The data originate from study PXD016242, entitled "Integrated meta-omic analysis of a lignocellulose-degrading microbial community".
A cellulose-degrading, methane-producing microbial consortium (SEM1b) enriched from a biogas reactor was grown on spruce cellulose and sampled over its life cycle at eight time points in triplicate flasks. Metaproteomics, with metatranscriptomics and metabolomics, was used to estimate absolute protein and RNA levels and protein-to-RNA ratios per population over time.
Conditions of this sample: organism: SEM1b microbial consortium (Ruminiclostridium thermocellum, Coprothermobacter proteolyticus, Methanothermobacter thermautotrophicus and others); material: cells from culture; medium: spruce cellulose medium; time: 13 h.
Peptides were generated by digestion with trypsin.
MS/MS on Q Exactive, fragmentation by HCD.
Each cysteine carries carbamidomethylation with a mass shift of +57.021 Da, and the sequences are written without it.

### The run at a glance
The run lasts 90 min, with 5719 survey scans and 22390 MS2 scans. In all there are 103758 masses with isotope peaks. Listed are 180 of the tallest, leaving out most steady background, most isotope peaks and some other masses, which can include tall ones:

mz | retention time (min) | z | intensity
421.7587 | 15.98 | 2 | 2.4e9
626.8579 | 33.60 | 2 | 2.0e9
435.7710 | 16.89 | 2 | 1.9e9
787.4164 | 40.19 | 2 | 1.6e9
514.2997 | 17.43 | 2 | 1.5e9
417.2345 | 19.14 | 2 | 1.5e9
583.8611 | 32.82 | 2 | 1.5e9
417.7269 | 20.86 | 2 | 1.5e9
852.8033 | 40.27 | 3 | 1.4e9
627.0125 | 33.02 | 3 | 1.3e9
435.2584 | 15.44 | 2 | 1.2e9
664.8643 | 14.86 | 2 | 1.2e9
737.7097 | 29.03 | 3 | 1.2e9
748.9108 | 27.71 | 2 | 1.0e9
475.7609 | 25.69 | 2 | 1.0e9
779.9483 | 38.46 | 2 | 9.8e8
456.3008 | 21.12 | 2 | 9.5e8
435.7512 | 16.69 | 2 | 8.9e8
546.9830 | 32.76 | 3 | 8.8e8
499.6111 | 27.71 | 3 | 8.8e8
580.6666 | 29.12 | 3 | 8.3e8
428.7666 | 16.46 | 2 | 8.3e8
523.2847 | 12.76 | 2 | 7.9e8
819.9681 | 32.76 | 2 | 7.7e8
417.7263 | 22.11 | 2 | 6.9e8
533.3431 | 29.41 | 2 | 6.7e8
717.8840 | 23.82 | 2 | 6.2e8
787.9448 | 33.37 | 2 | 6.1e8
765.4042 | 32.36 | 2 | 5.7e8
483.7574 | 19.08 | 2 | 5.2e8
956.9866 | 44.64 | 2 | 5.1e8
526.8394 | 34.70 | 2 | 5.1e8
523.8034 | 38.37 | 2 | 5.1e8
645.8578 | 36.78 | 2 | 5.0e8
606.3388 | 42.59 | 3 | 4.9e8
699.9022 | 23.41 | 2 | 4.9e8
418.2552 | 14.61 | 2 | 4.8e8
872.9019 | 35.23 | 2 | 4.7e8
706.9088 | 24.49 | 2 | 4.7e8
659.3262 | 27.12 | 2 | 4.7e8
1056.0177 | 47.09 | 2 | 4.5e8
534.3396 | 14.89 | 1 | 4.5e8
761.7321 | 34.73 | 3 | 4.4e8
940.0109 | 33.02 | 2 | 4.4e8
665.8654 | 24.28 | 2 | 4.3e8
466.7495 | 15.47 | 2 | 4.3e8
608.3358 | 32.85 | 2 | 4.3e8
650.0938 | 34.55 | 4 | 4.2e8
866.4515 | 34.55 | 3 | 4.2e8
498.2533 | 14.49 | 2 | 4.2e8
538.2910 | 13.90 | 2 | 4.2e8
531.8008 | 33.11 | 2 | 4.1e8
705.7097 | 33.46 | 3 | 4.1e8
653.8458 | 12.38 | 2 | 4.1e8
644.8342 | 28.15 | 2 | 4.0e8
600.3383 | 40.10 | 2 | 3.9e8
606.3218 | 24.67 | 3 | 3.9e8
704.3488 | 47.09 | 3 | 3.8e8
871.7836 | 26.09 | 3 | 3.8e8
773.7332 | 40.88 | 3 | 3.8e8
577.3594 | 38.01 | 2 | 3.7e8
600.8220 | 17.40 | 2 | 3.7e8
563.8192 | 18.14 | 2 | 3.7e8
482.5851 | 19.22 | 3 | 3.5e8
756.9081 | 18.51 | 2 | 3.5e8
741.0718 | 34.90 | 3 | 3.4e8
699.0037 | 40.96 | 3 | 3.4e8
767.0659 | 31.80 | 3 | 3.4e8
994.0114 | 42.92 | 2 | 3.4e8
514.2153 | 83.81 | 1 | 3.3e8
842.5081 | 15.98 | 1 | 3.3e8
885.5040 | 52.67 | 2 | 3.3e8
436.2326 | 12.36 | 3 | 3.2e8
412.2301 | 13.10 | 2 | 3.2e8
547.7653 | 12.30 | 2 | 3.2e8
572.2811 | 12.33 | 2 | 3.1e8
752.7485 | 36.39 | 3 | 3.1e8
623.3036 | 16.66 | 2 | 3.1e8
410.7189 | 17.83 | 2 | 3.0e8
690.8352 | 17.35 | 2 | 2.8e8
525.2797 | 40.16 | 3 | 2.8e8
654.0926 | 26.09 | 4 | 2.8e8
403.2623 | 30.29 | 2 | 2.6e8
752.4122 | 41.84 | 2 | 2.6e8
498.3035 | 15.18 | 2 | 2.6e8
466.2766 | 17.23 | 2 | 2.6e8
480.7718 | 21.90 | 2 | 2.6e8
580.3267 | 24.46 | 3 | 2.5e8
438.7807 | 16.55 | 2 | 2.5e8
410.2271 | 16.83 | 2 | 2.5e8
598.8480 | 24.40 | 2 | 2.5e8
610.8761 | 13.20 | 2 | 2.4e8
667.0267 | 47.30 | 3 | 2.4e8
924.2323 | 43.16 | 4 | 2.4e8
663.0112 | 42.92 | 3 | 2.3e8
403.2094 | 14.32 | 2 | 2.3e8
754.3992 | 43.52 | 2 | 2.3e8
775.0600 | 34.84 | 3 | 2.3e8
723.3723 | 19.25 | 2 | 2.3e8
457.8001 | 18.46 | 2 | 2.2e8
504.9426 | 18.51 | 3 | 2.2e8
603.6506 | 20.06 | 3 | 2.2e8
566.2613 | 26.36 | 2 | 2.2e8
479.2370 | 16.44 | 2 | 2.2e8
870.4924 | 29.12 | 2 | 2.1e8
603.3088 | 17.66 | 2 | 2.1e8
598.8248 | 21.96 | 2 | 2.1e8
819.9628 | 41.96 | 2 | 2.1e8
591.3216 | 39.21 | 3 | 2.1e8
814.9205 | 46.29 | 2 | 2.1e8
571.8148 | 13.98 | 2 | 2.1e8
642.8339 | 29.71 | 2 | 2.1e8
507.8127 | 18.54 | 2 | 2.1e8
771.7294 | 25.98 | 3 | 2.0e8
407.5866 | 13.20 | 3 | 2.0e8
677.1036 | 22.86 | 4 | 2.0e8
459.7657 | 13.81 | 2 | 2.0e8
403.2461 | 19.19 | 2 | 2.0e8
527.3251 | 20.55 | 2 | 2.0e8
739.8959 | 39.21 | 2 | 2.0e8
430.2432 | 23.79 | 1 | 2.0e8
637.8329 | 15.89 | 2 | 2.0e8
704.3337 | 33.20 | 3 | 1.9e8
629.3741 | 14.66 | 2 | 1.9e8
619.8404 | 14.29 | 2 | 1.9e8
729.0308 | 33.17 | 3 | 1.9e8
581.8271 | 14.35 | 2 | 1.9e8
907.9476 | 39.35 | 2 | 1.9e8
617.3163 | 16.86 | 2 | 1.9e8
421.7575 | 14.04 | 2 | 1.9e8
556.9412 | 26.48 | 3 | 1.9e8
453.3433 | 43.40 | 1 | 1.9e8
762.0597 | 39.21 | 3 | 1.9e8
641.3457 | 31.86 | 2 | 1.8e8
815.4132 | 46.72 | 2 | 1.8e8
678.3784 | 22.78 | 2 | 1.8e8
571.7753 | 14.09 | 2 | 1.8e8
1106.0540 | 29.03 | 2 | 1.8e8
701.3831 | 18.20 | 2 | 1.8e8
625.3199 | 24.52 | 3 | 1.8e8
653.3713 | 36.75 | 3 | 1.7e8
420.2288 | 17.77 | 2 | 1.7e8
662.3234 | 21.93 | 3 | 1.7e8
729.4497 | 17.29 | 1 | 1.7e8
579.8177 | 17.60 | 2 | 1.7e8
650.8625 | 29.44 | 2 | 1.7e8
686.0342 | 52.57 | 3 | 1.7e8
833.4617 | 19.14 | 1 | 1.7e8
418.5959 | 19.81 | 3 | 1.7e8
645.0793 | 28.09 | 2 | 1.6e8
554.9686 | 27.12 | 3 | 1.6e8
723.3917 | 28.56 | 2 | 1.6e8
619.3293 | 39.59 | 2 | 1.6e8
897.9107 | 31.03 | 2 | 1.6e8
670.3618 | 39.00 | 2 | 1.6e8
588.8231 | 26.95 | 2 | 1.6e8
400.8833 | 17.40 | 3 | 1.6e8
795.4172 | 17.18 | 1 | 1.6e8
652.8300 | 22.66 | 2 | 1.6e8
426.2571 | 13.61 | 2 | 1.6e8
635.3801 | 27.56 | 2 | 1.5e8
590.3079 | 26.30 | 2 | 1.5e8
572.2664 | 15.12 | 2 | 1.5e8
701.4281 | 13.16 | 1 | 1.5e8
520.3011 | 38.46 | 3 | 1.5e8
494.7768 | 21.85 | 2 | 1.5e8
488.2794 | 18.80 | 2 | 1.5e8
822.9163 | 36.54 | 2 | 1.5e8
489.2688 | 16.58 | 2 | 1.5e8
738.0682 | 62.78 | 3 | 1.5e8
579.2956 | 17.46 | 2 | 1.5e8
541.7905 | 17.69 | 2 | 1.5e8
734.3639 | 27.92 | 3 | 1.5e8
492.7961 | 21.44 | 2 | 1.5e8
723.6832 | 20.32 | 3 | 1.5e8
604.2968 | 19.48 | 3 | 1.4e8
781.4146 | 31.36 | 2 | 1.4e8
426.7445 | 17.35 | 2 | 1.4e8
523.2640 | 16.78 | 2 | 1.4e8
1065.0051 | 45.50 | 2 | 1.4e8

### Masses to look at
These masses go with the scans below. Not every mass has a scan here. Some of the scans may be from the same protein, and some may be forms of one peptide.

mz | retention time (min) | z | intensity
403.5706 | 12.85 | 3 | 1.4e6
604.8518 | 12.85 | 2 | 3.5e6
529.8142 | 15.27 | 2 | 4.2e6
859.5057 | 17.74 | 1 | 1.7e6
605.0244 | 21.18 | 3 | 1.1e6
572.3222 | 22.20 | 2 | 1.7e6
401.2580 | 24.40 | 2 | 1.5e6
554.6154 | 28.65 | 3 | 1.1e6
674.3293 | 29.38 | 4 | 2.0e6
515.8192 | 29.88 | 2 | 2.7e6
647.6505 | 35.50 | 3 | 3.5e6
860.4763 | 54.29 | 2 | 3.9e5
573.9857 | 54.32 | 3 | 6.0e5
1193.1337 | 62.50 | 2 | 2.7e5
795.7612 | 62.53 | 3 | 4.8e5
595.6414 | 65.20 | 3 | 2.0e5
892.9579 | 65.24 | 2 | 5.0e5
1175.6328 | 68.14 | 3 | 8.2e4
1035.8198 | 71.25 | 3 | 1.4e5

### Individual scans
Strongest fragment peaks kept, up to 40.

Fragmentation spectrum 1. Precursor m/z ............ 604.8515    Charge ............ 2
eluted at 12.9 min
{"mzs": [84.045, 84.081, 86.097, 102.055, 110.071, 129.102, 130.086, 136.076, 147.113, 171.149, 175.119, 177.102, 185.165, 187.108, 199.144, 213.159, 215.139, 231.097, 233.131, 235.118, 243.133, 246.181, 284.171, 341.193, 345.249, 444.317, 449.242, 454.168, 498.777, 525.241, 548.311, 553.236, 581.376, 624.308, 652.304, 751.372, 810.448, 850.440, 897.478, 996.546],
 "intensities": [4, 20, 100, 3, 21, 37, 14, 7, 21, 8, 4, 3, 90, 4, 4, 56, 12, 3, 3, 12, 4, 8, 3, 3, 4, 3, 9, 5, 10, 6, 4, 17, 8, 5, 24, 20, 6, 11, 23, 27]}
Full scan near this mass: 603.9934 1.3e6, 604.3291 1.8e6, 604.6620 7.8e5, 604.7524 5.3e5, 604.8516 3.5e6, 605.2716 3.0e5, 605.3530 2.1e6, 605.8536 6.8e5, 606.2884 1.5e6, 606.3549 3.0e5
Proposed sequence: IVVSNDHVVVK (prob. 99%)
From: Large ribosomal subunit protein uL10 (rpl10, O27717, Methanothermobacter thermautotrophicus)
Interpreted peaks:
147.113 → y1 +K
246.181 → y2 +V
345.249 → y3 +V
444.317 → y4 +V
581.376 → y5 +H
810.448 → y7 +ND
897.478 → y8 +S
449.242 → y8++
996.546 → y9 +V
498.777 → y9++
548.311 → y10++ +V
213.159 → b2 +IV
129.102 → y1-H2O
130.086 → y1-NH3
185.165 → a2
171.149 → int(VV-CO)
187.108 → int(VS)
199.144 → int(VV)
454.168 → int(SNDH)
84.081 → immonium K-NH3
86.097 → immonium L/I
110.071 → immonium H

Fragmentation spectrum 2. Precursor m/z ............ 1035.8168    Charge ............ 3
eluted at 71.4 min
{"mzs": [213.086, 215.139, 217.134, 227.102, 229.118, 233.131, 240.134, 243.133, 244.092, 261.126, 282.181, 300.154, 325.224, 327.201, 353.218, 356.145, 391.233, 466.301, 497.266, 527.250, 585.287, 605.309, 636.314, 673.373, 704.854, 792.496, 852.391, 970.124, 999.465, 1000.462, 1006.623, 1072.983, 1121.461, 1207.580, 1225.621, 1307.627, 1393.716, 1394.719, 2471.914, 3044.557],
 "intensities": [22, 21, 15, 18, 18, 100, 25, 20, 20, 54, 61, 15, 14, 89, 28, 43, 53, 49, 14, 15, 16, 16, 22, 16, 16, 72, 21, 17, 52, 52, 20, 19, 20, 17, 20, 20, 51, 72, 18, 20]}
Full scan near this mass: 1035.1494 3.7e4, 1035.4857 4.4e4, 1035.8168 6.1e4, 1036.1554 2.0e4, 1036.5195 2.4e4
Proposed sequence: ELENVDSLSDYMEGQPALIFTDMNPFK via the M+2 peak (prob. 90%)
From: Large ribosomal subunit protein uL10 (rpl10, O27717, Methanothermobacter thermautotrophicus)
Interpreted peaks:
391.233 → y3 +PFK
636.314 → y5 +MN
852.391 → y7 +TD
999.465 → y8 +F
1225.621 → y10 +LI
1393.716 → y12 +PA
243.133 → b2 +EL
585.287 → b5 +ENV
215.139 → a2
282.181 → int(PAL)
1000.462 → y8 isotope
1394.719 → y12 isotope

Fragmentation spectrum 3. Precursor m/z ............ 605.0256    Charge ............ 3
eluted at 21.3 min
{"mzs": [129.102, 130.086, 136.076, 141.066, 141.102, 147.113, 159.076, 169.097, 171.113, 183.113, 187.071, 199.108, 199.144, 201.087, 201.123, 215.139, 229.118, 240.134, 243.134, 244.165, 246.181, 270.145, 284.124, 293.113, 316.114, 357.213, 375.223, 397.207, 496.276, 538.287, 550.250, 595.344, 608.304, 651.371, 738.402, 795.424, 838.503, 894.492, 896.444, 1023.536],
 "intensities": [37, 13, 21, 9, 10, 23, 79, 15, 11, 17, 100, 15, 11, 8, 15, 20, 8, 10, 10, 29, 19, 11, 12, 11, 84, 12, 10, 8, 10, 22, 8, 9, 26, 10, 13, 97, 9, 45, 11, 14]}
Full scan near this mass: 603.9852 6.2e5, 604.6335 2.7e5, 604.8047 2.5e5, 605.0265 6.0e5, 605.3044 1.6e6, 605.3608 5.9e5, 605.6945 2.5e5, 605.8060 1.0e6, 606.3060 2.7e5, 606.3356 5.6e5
Proposed sequence: TPAPAKPGAIAPADIVVPK (prob. 80%)
From: a variant or close relative of Large ribosomal subunit protein uL10 (rpl10, O27717, Methanothermobacter thermautotrophicus), if the peptide is right
Interpreted peaks:
147.113 → y1 +K
244.165 → y2 +P
838.503 → y8
199.108 → b2 +TP
270.145 → b3 +A
129.102 → y1-H2O
130.086 → y1-NH3
171.113 → a2
Likely interfering peptide: DAEVGSLYEVK, charge 2, m/z 605.30; its peaks: b2 187.071, y2 246.181, b3 316.114, y3 375.223, y4 538.287, y5 651.371, y6 738.402, y7 795.424, y8 894.492, y9 1023.536

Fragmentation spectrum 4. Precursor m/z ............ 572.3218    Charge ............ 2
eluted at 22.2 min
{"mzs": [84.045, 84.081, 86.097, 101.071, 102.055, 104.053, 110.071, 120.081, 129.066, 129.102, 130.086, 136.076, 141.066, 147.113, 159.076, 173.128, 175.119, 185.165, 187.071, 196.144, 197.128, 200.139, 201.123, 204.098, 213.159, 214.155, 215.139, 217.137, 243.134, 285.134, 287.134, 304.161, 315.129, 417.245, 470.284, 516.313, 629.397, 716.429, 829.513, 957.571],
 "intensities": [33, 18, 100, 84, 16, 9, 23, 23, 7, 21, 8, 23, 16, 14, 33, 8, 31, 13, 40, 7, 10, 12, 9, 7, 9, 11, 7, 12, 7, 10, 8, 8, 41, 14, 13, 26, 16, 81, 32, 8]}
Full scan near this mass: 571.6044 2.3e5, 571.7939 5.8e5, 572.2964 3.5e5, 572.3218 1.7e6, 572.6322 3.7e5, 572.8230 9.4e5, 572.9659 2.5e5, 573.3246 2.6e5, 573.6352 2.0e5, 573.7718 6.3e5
Proposed sequence: GEQISIVIER (prob. 99%)
From: 1-deoxy-D-xylulose 5-phosphate reductoisomerase (dxr, B5Y8J4, Coprothermobacter proteolyticus)
Interpreted peaks:
175.119 → y1 +R
304.161 → y2 +E
417.245 → y3 +I
516.313 → y4 +V
629.397 → y5 +I
716.429 → y6 +S
829.513 → y7 +I
957.571 → y8 +Q
187.071 → b2 +GE
315.129 → b3 +Q
470.284 → y8-H2O++
159.076 → a2
287.134 → a3
173.128 → int(IS-CO)
185.165 → int(IV-CO)
201.123 → int(IS)
213.159 → int(IV)
215.139 → int(IE-CO)
243.134 → int(IE)
84.045 → immonium E-H2O
86.097 → immonium L/I
101.071 → immonium Q
102.055 → immonium E

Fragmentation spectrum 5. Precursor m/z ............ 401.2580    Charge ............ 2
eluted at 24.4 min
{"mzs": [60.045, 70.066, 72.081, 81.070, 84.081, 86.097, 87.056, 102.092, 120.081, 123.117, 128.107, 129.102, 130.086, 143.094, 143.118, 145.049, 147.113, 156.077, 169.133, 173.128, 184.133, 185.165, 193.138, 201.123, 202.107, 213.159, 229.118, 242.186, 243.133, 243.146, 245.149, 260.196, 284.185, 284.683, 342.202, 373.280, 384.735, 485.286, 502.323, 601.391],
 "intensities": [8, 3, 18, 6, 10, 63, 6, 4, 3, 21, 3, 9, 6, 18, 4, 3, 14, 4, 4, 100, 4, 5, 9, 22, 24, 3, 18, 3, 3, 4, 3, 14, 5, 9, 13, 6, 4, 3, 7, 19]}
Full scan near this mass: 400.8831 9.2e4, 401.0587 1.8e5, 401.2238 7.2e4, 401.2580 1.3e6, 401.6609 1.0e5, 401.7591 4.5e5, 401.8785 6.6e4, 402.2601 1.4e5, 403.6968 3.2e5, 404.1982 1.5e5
Proposed sequence: SLVEILK (prob. 85%); or SLVELLK (prob. 5%); or SLVELIK (prob. 5%)
From: Large ribosomal subunit protein uL2 (rplB, F4LST8, Tepidanaerobacter acetatoxydans)
Interpreted peaks under the best match:
147.113 → y1 +K
260.196 → y2 +L
373.280 → y3 +I
502.323 → y4 +E
601.391 → y5 +V
201.123 → b2 +SL
129.102 → y1-H2O
130.086 → y1-NH3
242.186 → y2-H2O
60.045 → a1
173.128 → a2
185.165 → int(LV-CO)
213.159 → int(LV)
229.118 → int(VE)
243.133 → int(EI)
342.202 → int(LVE)
72.081 → immonium V
84.081 → immonium K-NH3
86.097 → immonium L/I

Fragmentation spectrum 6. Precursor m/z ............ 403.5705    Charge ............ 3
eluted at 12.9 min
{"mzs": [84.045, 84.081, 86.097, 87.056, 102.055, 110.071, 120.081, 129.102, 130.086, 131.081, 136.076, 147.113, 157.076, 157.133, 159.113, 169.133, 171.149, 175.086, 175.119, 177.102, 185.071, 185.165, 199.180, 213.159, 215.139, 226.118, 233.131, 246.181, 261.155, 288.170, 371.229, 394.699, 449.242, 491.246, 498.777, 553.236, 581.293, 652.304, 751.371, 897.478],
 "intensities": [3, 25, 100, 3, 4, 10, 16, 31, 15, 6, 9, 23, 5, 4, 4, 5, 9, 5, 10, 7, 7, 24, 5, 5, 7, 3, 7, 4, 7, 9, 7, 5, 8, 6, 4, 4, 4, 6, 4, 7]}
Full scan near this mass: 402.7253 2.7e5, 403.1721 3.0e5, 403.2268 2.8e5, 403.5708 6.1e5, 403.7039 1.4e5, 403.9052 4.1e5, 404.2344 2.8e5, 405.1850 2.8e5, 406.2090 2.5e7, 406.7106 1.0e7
The same neutral mass as scan 1, in a different charge state and at about the same time. Recurring here: that scan's b2, y1, y2, y8, y8++ and y9++.
Proposed sequence: IVVSNDHVVVK (prob. 90%)
From: Large ribosomal subunit protein uL10 (rpl10, O27717, Methanothermobacter thermautotrophicus)
Interpreted peaks:
147.113 → y1 +K
246.181 → y2 +V
897.478 → y8
449.242 → y8++
498.777 → y9++ +V
213.159 → b2 +IV
129.102 → y1-H2O
130.086 → y1-NH3
185.165 → a2
84.081 → immonium K-NH3
86.097 → immonium L/I
87.056 → immonium N
110.071 → immonium H

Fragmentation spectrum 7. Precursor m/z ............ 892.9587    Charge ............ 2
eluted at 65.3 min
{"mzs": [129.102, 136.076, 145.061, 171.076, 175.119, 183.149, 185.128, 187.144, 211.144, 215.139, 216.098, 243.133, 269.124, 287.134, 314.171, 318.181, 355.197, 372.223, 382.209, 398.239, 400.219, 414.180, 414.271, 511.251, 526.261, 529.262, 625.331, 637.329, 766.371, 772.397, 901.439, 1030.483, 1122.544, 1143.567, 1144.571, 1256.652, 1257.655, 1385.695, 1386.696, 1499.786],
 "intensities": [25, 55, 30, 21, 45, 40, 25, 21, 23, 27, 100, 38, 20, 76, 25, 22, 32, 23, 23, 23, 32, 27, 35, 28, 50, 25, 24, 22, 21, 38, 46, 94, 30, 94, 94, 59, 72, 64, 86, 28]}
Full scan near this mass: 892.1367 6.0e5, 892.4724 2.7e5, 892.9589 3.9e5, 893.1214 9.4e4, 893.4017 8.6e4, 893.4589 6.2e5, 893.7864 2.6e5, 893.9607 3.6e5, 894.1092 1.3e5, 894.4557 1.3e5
Proposed sequence: SGAALELLEEFVSYTR (prob. 99%)
From: Anthranilate phosphoribosyltransferase (trpD, A0A7J4MVY5, Methanothermobacter thermautotrophicus)
Interpreted peaks:
175.119 → y1 +R
526.261 → y4 +SYT
625.331 → y5 +V
772.397 → y6 +F
901.439 → y7 +E
1030.483 → y8 +E
1143.567 → y9 +L
1256.652 → y10 +L
1385.695 → y11 +E
145.061 → b2 +SG
216.098 → b3 +A
287.134 → b4 +A
400.219 → b5 +L
529.262 → b6 +E
269.124 → b4-H2O
382.209 → b5-H2O
511.251 → b6-H2O
372.223 → a5
185.128 → int(AL)
215.139 → int(LE-CO)
243.133 → int(LE)
314.171 → int(ALE)
136.076 → immonium Y
1144.571 → y9 isotope
1257.655 → y10 isotope
1386.696 → y11 isotope

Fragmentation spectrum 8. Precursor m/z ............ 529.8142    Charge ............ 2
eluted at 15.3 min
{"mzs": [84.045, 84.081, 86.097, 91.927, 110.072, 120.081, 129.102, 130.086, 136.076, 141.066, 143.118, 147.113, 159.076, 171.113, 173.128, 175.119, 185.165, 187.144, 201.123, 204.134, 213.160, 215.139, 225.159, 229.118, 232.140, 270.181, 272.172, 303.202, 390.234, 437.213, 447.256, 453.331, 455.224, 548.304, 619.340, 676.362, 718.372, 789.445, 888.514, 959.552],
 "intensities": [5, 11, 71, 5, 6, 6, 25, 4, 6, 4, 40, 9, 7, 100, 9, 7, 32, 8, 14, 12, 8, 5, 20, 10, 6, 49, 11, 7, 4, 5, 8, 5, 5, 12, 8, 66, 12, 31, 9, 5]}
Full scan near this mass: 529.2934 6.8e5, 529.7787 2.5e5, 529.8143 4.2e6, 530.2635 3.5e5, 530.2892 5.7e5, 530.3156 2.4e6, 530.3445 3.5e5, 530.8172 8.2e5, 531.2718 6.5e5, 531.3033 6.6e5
Proposed sequence: VAVIGATGSVGK (prob. 99%)
From: 1-deoxy-D-xylulose 5-phosphate reductoisomerase (dxr, B5Y8J4, Coprothermobacter proteolyticus)
Interpreted peaks:
147.113 → y1 +K
204.134 → y2 +G
303.202 → y3 +V
390.234 → y4 +S
447.256 → y5 +G
548.304 → y6 +T
619.340 → y7 +A
676.362 → y8 +G
789.445 → y9 +I
888.514 → y10 +V
959.552 → y11 +A
171.113 → b2 +VA
270.181 → b3 +V
129.102 → y1-H2O
130.086 → y1-NH3
143.118 → a2
141.066 → int(TG-H2O)
159.076 → int(TG)
185.165 → int(VI-CO)
213.160 → int(VI)
84.081 → immonium K-NH3
86.097 → immonium L/I

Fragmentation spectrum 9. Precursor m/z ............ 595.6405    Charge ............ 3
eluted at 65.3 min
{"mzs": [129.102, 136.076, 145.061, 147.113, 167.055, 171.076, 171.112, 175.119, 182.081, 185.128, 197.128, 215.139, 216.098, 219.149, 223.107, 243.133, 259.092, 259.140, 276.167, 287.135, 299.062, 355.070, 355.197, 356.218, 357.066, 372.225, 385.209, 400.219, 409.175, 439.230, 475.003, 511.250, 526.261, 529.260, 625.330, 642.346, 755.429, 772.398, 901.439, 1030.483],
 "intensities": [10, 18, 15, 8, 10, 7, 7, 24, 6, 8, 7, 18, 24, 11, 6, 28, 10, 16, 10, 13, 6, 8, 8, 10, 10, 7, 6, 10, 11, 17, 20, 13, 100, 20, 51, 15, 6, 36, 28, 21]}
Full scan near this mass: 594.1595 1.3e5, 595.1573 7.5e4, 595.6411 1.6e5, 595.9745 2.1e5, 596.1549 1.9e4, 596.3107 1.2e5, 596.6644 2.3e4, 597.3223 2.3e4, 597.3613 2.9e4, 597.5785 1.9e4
The same neutral mass as scan 7, at another charge and at about the same time. Recurring here: that scan's b5, b6, y1, y4, y5, y6, y7 and y8.
Proposed sequence: SGAALELLEEFVSYTR (prob. 99%)
From: Anthranilate phosphoribosyltransferase (trpD, A0A7J4MVY5, Methanothermobacter thermautotrophicus)
Interpreted peaks:
175.119 → y1 +R
276.167 → y2 +T
439.230 → y3 +Y
526.261 → y4 +S
625.330 → y5 +V
772.398 → y6 +F
901.439 → y7 +E
1030.483 → y8 +E
145.061 → b2 +SG
216.098 → b3 +A
287.135 → b4 +A
400.219 → b5 +L
529.260 → b6 +E
642.346 → b7 +L
755.429 → b8 +L
259.140 → y2-NH3
511.250 → b6-H2O
372.225 → a5
185.128 → int(AL)
215.139 → int(LE-CO)
243.133 → int(LE)
259.092 → int(EE)
356.218 → int(LEL)
385.209 → int(AALE)
136.076 → immonium Y

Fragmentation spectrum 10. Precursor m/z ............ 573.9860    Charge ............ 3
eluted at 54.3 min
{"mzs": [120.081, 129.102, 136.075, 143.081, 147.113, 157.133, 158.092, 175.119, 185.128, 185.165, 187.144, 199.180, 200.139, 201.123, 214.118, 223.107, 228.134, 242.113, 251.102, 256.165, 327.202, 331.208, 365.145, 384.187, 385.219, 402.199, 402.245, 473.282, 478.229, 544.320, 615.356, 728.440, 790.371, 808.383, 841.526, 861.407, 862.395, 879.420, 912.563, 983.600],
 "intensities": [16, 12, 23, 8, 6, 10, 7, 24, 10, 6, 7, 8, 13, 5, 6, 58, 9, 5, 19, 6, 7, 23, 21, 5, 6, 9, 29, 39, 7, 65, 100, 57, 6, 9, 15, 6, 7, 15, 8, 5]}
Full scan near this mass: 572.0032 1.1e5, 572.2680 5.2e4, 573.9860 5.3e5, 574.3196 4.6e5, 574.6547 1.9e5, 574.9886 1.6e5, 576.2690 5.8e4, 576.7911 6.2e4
Proposed sequence: SYNISTAAAIIAAAAGVR (prob. 99%)
From: Anthranilate phosphoribosyltransferase (trpD, A0A7J4MVY5, Methanothermobacter thermautotrophicus)
Interpreted peaks:
175.119 → y1 +R
331.208 → y3 +GV
402.245 → y4 +A
473.282 → y5 +A
544.320 → y6 +A
615.356 → y7 +A
728.440 → y8 +I
841.526 → y9 +I
912.563 → y10 +A
983.600 → y11 +A
251.102 → b2 +SY
365.145 → b3 +N
478.229 → b4 +I
808.383 → b8
879.420 → b9 +A
158.092 → y1-NH3
385.219 → y4-NH3
790.371 → b8-H2O
861.407 → b9-H2O
862.395 → b9-NH3
223.107 → a2
143.081 → int(AA)
157.133 → int(AI-CO)
185.128 → int(AI)
200.139 → int(NI-CO)
201.123 → int(IS)
214.118 → int(AAA)
228.134 → int(NI)
256.165 → int(AAI)
327.202 → int(AAAI)
136.075 → immonium Y

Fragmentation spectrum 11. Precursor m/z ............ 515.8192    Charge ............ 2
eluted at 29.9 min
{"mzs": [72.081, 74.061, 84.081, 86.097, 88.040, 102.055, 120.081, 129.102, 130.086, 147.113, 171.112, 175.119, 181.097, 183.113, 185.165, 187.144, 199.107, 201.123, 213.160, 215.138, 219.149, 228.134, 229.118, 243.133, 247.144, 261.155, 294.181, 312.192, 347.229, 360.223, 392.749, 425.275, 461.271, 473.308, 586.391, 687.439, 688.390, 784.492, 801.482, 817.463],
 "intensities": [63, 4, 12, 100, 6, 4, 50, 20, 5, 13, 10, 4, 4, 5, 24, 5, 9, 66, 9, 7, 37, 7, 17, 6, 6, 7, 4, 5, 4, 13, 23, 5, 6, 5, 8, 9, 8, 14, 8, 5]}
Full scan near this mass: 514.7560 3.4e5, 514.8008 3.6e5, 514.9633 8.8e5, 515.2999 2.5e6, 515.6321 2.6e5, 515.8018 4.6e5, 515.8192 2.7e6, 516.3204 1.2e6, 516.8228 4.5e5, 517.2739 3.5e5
Proposed sequence: FVPTLLVGGK (prob. 99%)
From: 1-deoxy-D-xylulose 5-phosphate reductoisomerase (dxr, B5Y8J4, Coprothermobacter proteolyticus)
Interpreted peaks:
147.113 → y1 +K
261.155 → y3 +GG
360.223 → y4 +V
473.308 → y5 +L
586.391 → y6 +L
687.439 → y7 +T
784.492 → y8 +P
392.749 → y8++
247.144 → b2 +FV
129.102 → y1-H2O
130.086 → y1-NH3
219.149 → a2
171.112 → int(PT-CO)
181.097 → int(PT-H2O)
185.165 → int(LV-CO)
187.144 → int(TL-CO)
199.107 → int(PT)
213.160 → int(LV)
215.138 → int(TL)
294.181 → int(PTL-H2O)
312.192 → int(PTL)
425.275 → int(PTLL)
72.081 → immonium V
74.061 → immonium T
84.081 → immonium K-NH3
86.097 → immonium L/I
120.081 → immonium F

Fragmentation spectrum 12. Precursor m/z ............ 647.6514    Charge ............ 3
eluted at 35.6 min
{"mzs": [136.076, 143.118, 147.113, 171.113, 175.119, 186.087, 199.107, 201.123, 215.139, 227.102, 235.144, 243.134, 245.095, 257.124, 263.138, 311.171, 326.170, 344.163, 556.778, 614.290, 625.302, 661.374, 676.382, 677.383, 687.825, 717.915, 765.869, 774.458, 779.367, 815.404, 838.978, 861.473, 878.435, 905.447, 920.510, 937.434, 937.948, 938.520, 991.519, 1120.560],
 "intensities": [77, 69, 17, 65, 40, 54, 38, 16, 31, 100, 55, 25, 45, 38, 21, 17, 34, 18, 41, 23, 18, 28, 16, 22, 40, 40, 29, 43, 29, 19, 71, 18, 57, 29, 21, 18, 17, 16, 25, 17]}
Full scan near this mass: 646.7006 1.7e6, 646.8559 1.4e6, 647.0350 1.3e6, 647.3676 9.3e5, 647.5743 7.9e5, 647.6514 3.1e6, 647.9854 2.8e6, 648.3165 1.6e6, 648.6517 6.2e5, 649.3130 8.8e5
Proposed sequence: not identified

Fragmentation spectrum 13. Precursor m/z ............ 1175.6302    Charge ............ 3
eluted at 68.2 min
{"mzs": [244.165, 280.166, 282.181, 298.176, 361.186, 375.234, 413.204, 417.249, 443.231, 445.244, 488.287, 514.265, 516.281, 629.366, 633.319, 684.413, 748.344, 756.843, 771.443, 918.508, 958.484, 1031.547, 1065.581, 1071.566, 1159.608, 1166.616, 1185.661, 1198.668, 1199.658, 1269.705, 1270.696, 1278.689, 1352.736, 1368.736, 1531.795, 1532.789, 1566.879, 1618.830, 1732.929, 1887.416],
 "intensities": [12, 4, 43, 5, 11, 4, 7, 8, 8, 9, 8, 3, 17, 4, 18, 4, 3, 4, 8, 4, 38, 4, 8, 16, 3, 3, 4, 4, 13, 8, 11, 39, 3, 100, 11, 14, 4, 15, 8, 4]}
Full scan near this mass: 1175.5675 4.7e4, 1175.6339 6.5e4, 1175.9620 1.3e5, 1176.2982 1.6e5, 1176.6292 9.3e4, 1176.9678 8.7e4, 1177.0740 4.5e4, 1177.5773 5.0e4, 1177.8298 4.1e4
Proposed sequence: NVFFSKPTMLIPIAYALSYPSILPLDEETVR (prob. 90%)
From: 1-deoxy-D-xylulose 5-phosphate reductoisomerase (dxr, B5Y8J4, Coprothermobacter proteolyticus)
Interpreted peaks:
375.234 → y3 +TVR
633.319 → y5 +EE
748.344 → y6 +D
958.484 → y8 +PL
1071.566 → y9 +L
1368.736 → y12 +PSI
1531.795 → y13 +Y
1618.830 → y14 +S
361.186 → b3 +NVF
1278.689 → b11
280.166 → int(PSI-H2O)
282.181 → int(PIA)
298.176 → int(PSI)
443.231 → int(PTML)
445.244 → int(PIAY)
516.281 → int(PIAYA)
629.366 → int(PIAYAL)
1532.789 → y13 isotope

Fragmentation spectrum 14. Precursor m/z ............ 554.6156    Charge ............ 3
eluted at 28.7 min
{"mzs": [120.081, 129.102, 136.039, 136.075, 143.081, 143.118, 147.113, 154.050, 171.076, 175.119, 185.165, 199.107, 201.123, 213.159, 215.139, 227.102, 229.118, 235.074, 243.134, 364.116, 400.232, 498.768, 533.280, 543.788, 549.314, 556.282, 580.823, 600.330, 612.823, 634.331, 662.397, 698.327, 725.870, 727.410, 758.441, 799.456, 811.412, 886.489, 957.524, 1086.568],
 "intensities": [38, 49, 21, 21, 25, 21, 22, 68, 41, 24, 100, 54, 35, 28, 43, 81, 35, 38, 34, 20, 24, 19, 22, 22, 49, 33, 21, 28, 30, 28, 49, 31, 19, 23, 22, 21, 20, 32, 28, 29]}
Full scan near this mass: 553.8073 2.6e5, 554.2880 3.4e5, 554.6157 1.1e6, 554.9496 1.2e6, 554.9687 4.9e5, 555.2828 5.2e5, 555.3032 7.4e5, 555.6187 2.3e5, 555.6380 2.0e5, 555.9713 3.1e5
Proposed sequence: SM[Oxidation]EVIEASHLFNLR (prob. 99%)
From: 1-deoxy-D-xylulose 5-phosphate reductoisomerase (dxr, B5Y8J4, Coprothermobacter proteolyticus)
Interpreted peaks:
175.119 → y1 +R
549.314 → y4 +FNL
662.397 → y5 +L
799.456 → y6 +H
400.232 → y6++
886.489 → y7 +S
957.524 → y8 +A
1086.568 → y9 +E
543.788 → y9++
600.330 → y10++ +I
235.074 → b2 +SM[Oxidation]
364.116 → b3 +E
171.076 → b2-CH4SO
533.280 → precursor-CH4SO+++
120.081 → immonium F

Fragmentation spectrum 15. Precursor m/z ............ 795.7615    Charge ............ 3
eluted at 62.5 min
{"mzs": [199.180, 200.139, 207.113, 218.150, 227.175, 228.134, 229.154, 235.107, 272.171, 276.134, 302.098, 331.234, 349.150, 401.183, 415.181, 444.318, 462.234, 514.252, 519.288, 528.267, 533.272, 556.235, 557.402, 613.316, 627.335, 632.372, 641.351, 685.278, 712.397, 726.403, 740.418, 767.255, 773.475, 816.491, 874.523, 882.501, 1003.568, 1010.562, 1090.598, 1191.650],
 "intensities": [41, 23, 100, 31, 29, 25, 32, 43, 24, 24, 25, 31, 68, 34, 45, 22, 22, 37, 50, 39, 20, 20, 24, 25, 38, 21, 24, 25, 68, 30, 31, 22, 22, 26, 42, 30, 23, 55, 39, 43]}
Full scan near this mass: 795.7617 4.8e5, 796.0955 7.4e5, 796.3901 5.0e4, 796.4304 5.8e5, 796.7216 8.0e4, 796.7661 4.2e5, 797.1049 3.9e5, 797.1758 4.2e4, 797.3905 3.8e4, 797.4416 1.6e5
Proposed sequence: SFNLAYNASILTSETTDLLLAK (prob. 90%)
From: Large ribosomal subunit protein uL10 (rpl10, O27717, Methanothermobacter thermautotrophicus)
Interpreted peaks:
218.150 → y2 +AK
331.234 → y3 +L
444.318 → y4 +L
557.402 → y5 +L
773.475 → y7 +TD
874.523 → y8 +T
1003.568 → y9 +E
1090.598 → y10 +S
1191.650 → y11 +T
235.107 → b2 +SF
349.150 → b3 +N
462.234 → b4 +L
533.272 → b5 +A
200.139 → y2-H2O
207.113 → a2
199.180 → int(IL-CO)
227.175 → int(IL)
228.134 → int(NL)

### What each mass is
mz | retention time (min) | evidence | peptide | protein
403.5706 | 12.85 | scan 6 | IVVSNDHVVVK | rpl10
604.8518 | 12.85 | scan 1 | IVVSNDHVVVK | rpl10
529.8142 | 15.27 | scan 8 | VAVIGATGSVGK | dxr
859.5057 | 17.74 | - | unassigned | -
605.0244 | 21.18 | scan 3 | TPAPAKPGAIAPADIVVPK (uncertain) | a variant or close relative of rpl10, if the peptide is right
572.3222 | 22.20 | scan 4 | GEQISIVIER | dxr
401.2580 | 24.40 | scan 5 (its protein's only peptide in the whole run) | SLVEILK | rplB (rests on one peptide)
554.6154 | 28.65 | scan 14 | SM[Oxidation]EVIEASHLFNLR | dxr
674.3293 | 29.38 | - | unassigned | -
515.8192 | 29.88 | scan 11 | FVPTLLVGGK | dxr
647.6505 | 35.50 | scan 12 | unassigned | -
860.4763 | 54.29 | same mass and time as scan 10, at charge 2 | SYNISTAAAIIAAAAGVR | trpD
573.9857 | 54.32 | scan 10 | SYNISTAAAIIAAAAGVR | trpD
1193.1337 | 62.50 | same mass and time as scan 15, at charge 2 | SFNLAYNASILTSETTDLLLAK | rpl10
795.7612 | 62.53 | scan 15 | SFNLAYNASILTSETTDLLLAK | rpl10
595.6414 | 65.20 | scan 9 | SGAALELLEEFVSYTR | trpD
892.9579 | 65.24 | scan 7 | SGAALELLEEFVSYTR | trpD
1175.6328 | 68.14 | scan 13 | NVFFSKPTMLIPIAYALSYPSILPLDEETVR | dxr
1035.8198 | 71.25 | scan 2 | ELENVDSLSDYMEGQPALIFTDMNPFK via the M+2 peak | rpl10

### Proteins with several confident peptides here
- Scans 1, 2, 6 and 15: 3 peptides of Large ribosomal subunit protein uL10 (rpl10, O27717, Methanothermobacter thermautotrophicus). These scans cover residues 69-95, 151-161 and 247-268 of its 336 residues. Scan 3 may belong here too.
- Scans 4, 8, 11, 13 and 14: 5 peptides of 1-deoxy-D-xylulose 5-phosphate reductoisomerase (dxr, B5Y8J4, Coprothermobacter proteolyticus). These scans cover residues 5-16, 29-38, 192-215 and 231-261 of its 361 residues.
- Scans 7, 9 and 10: 2 peptides of Anthranilate phosphoribosyltransferase (trpD, A0A7J4MVY5, Methanothermobacter thermautotrophicus). These scans cover residues 90-107 and 333-348 of its 352 residues.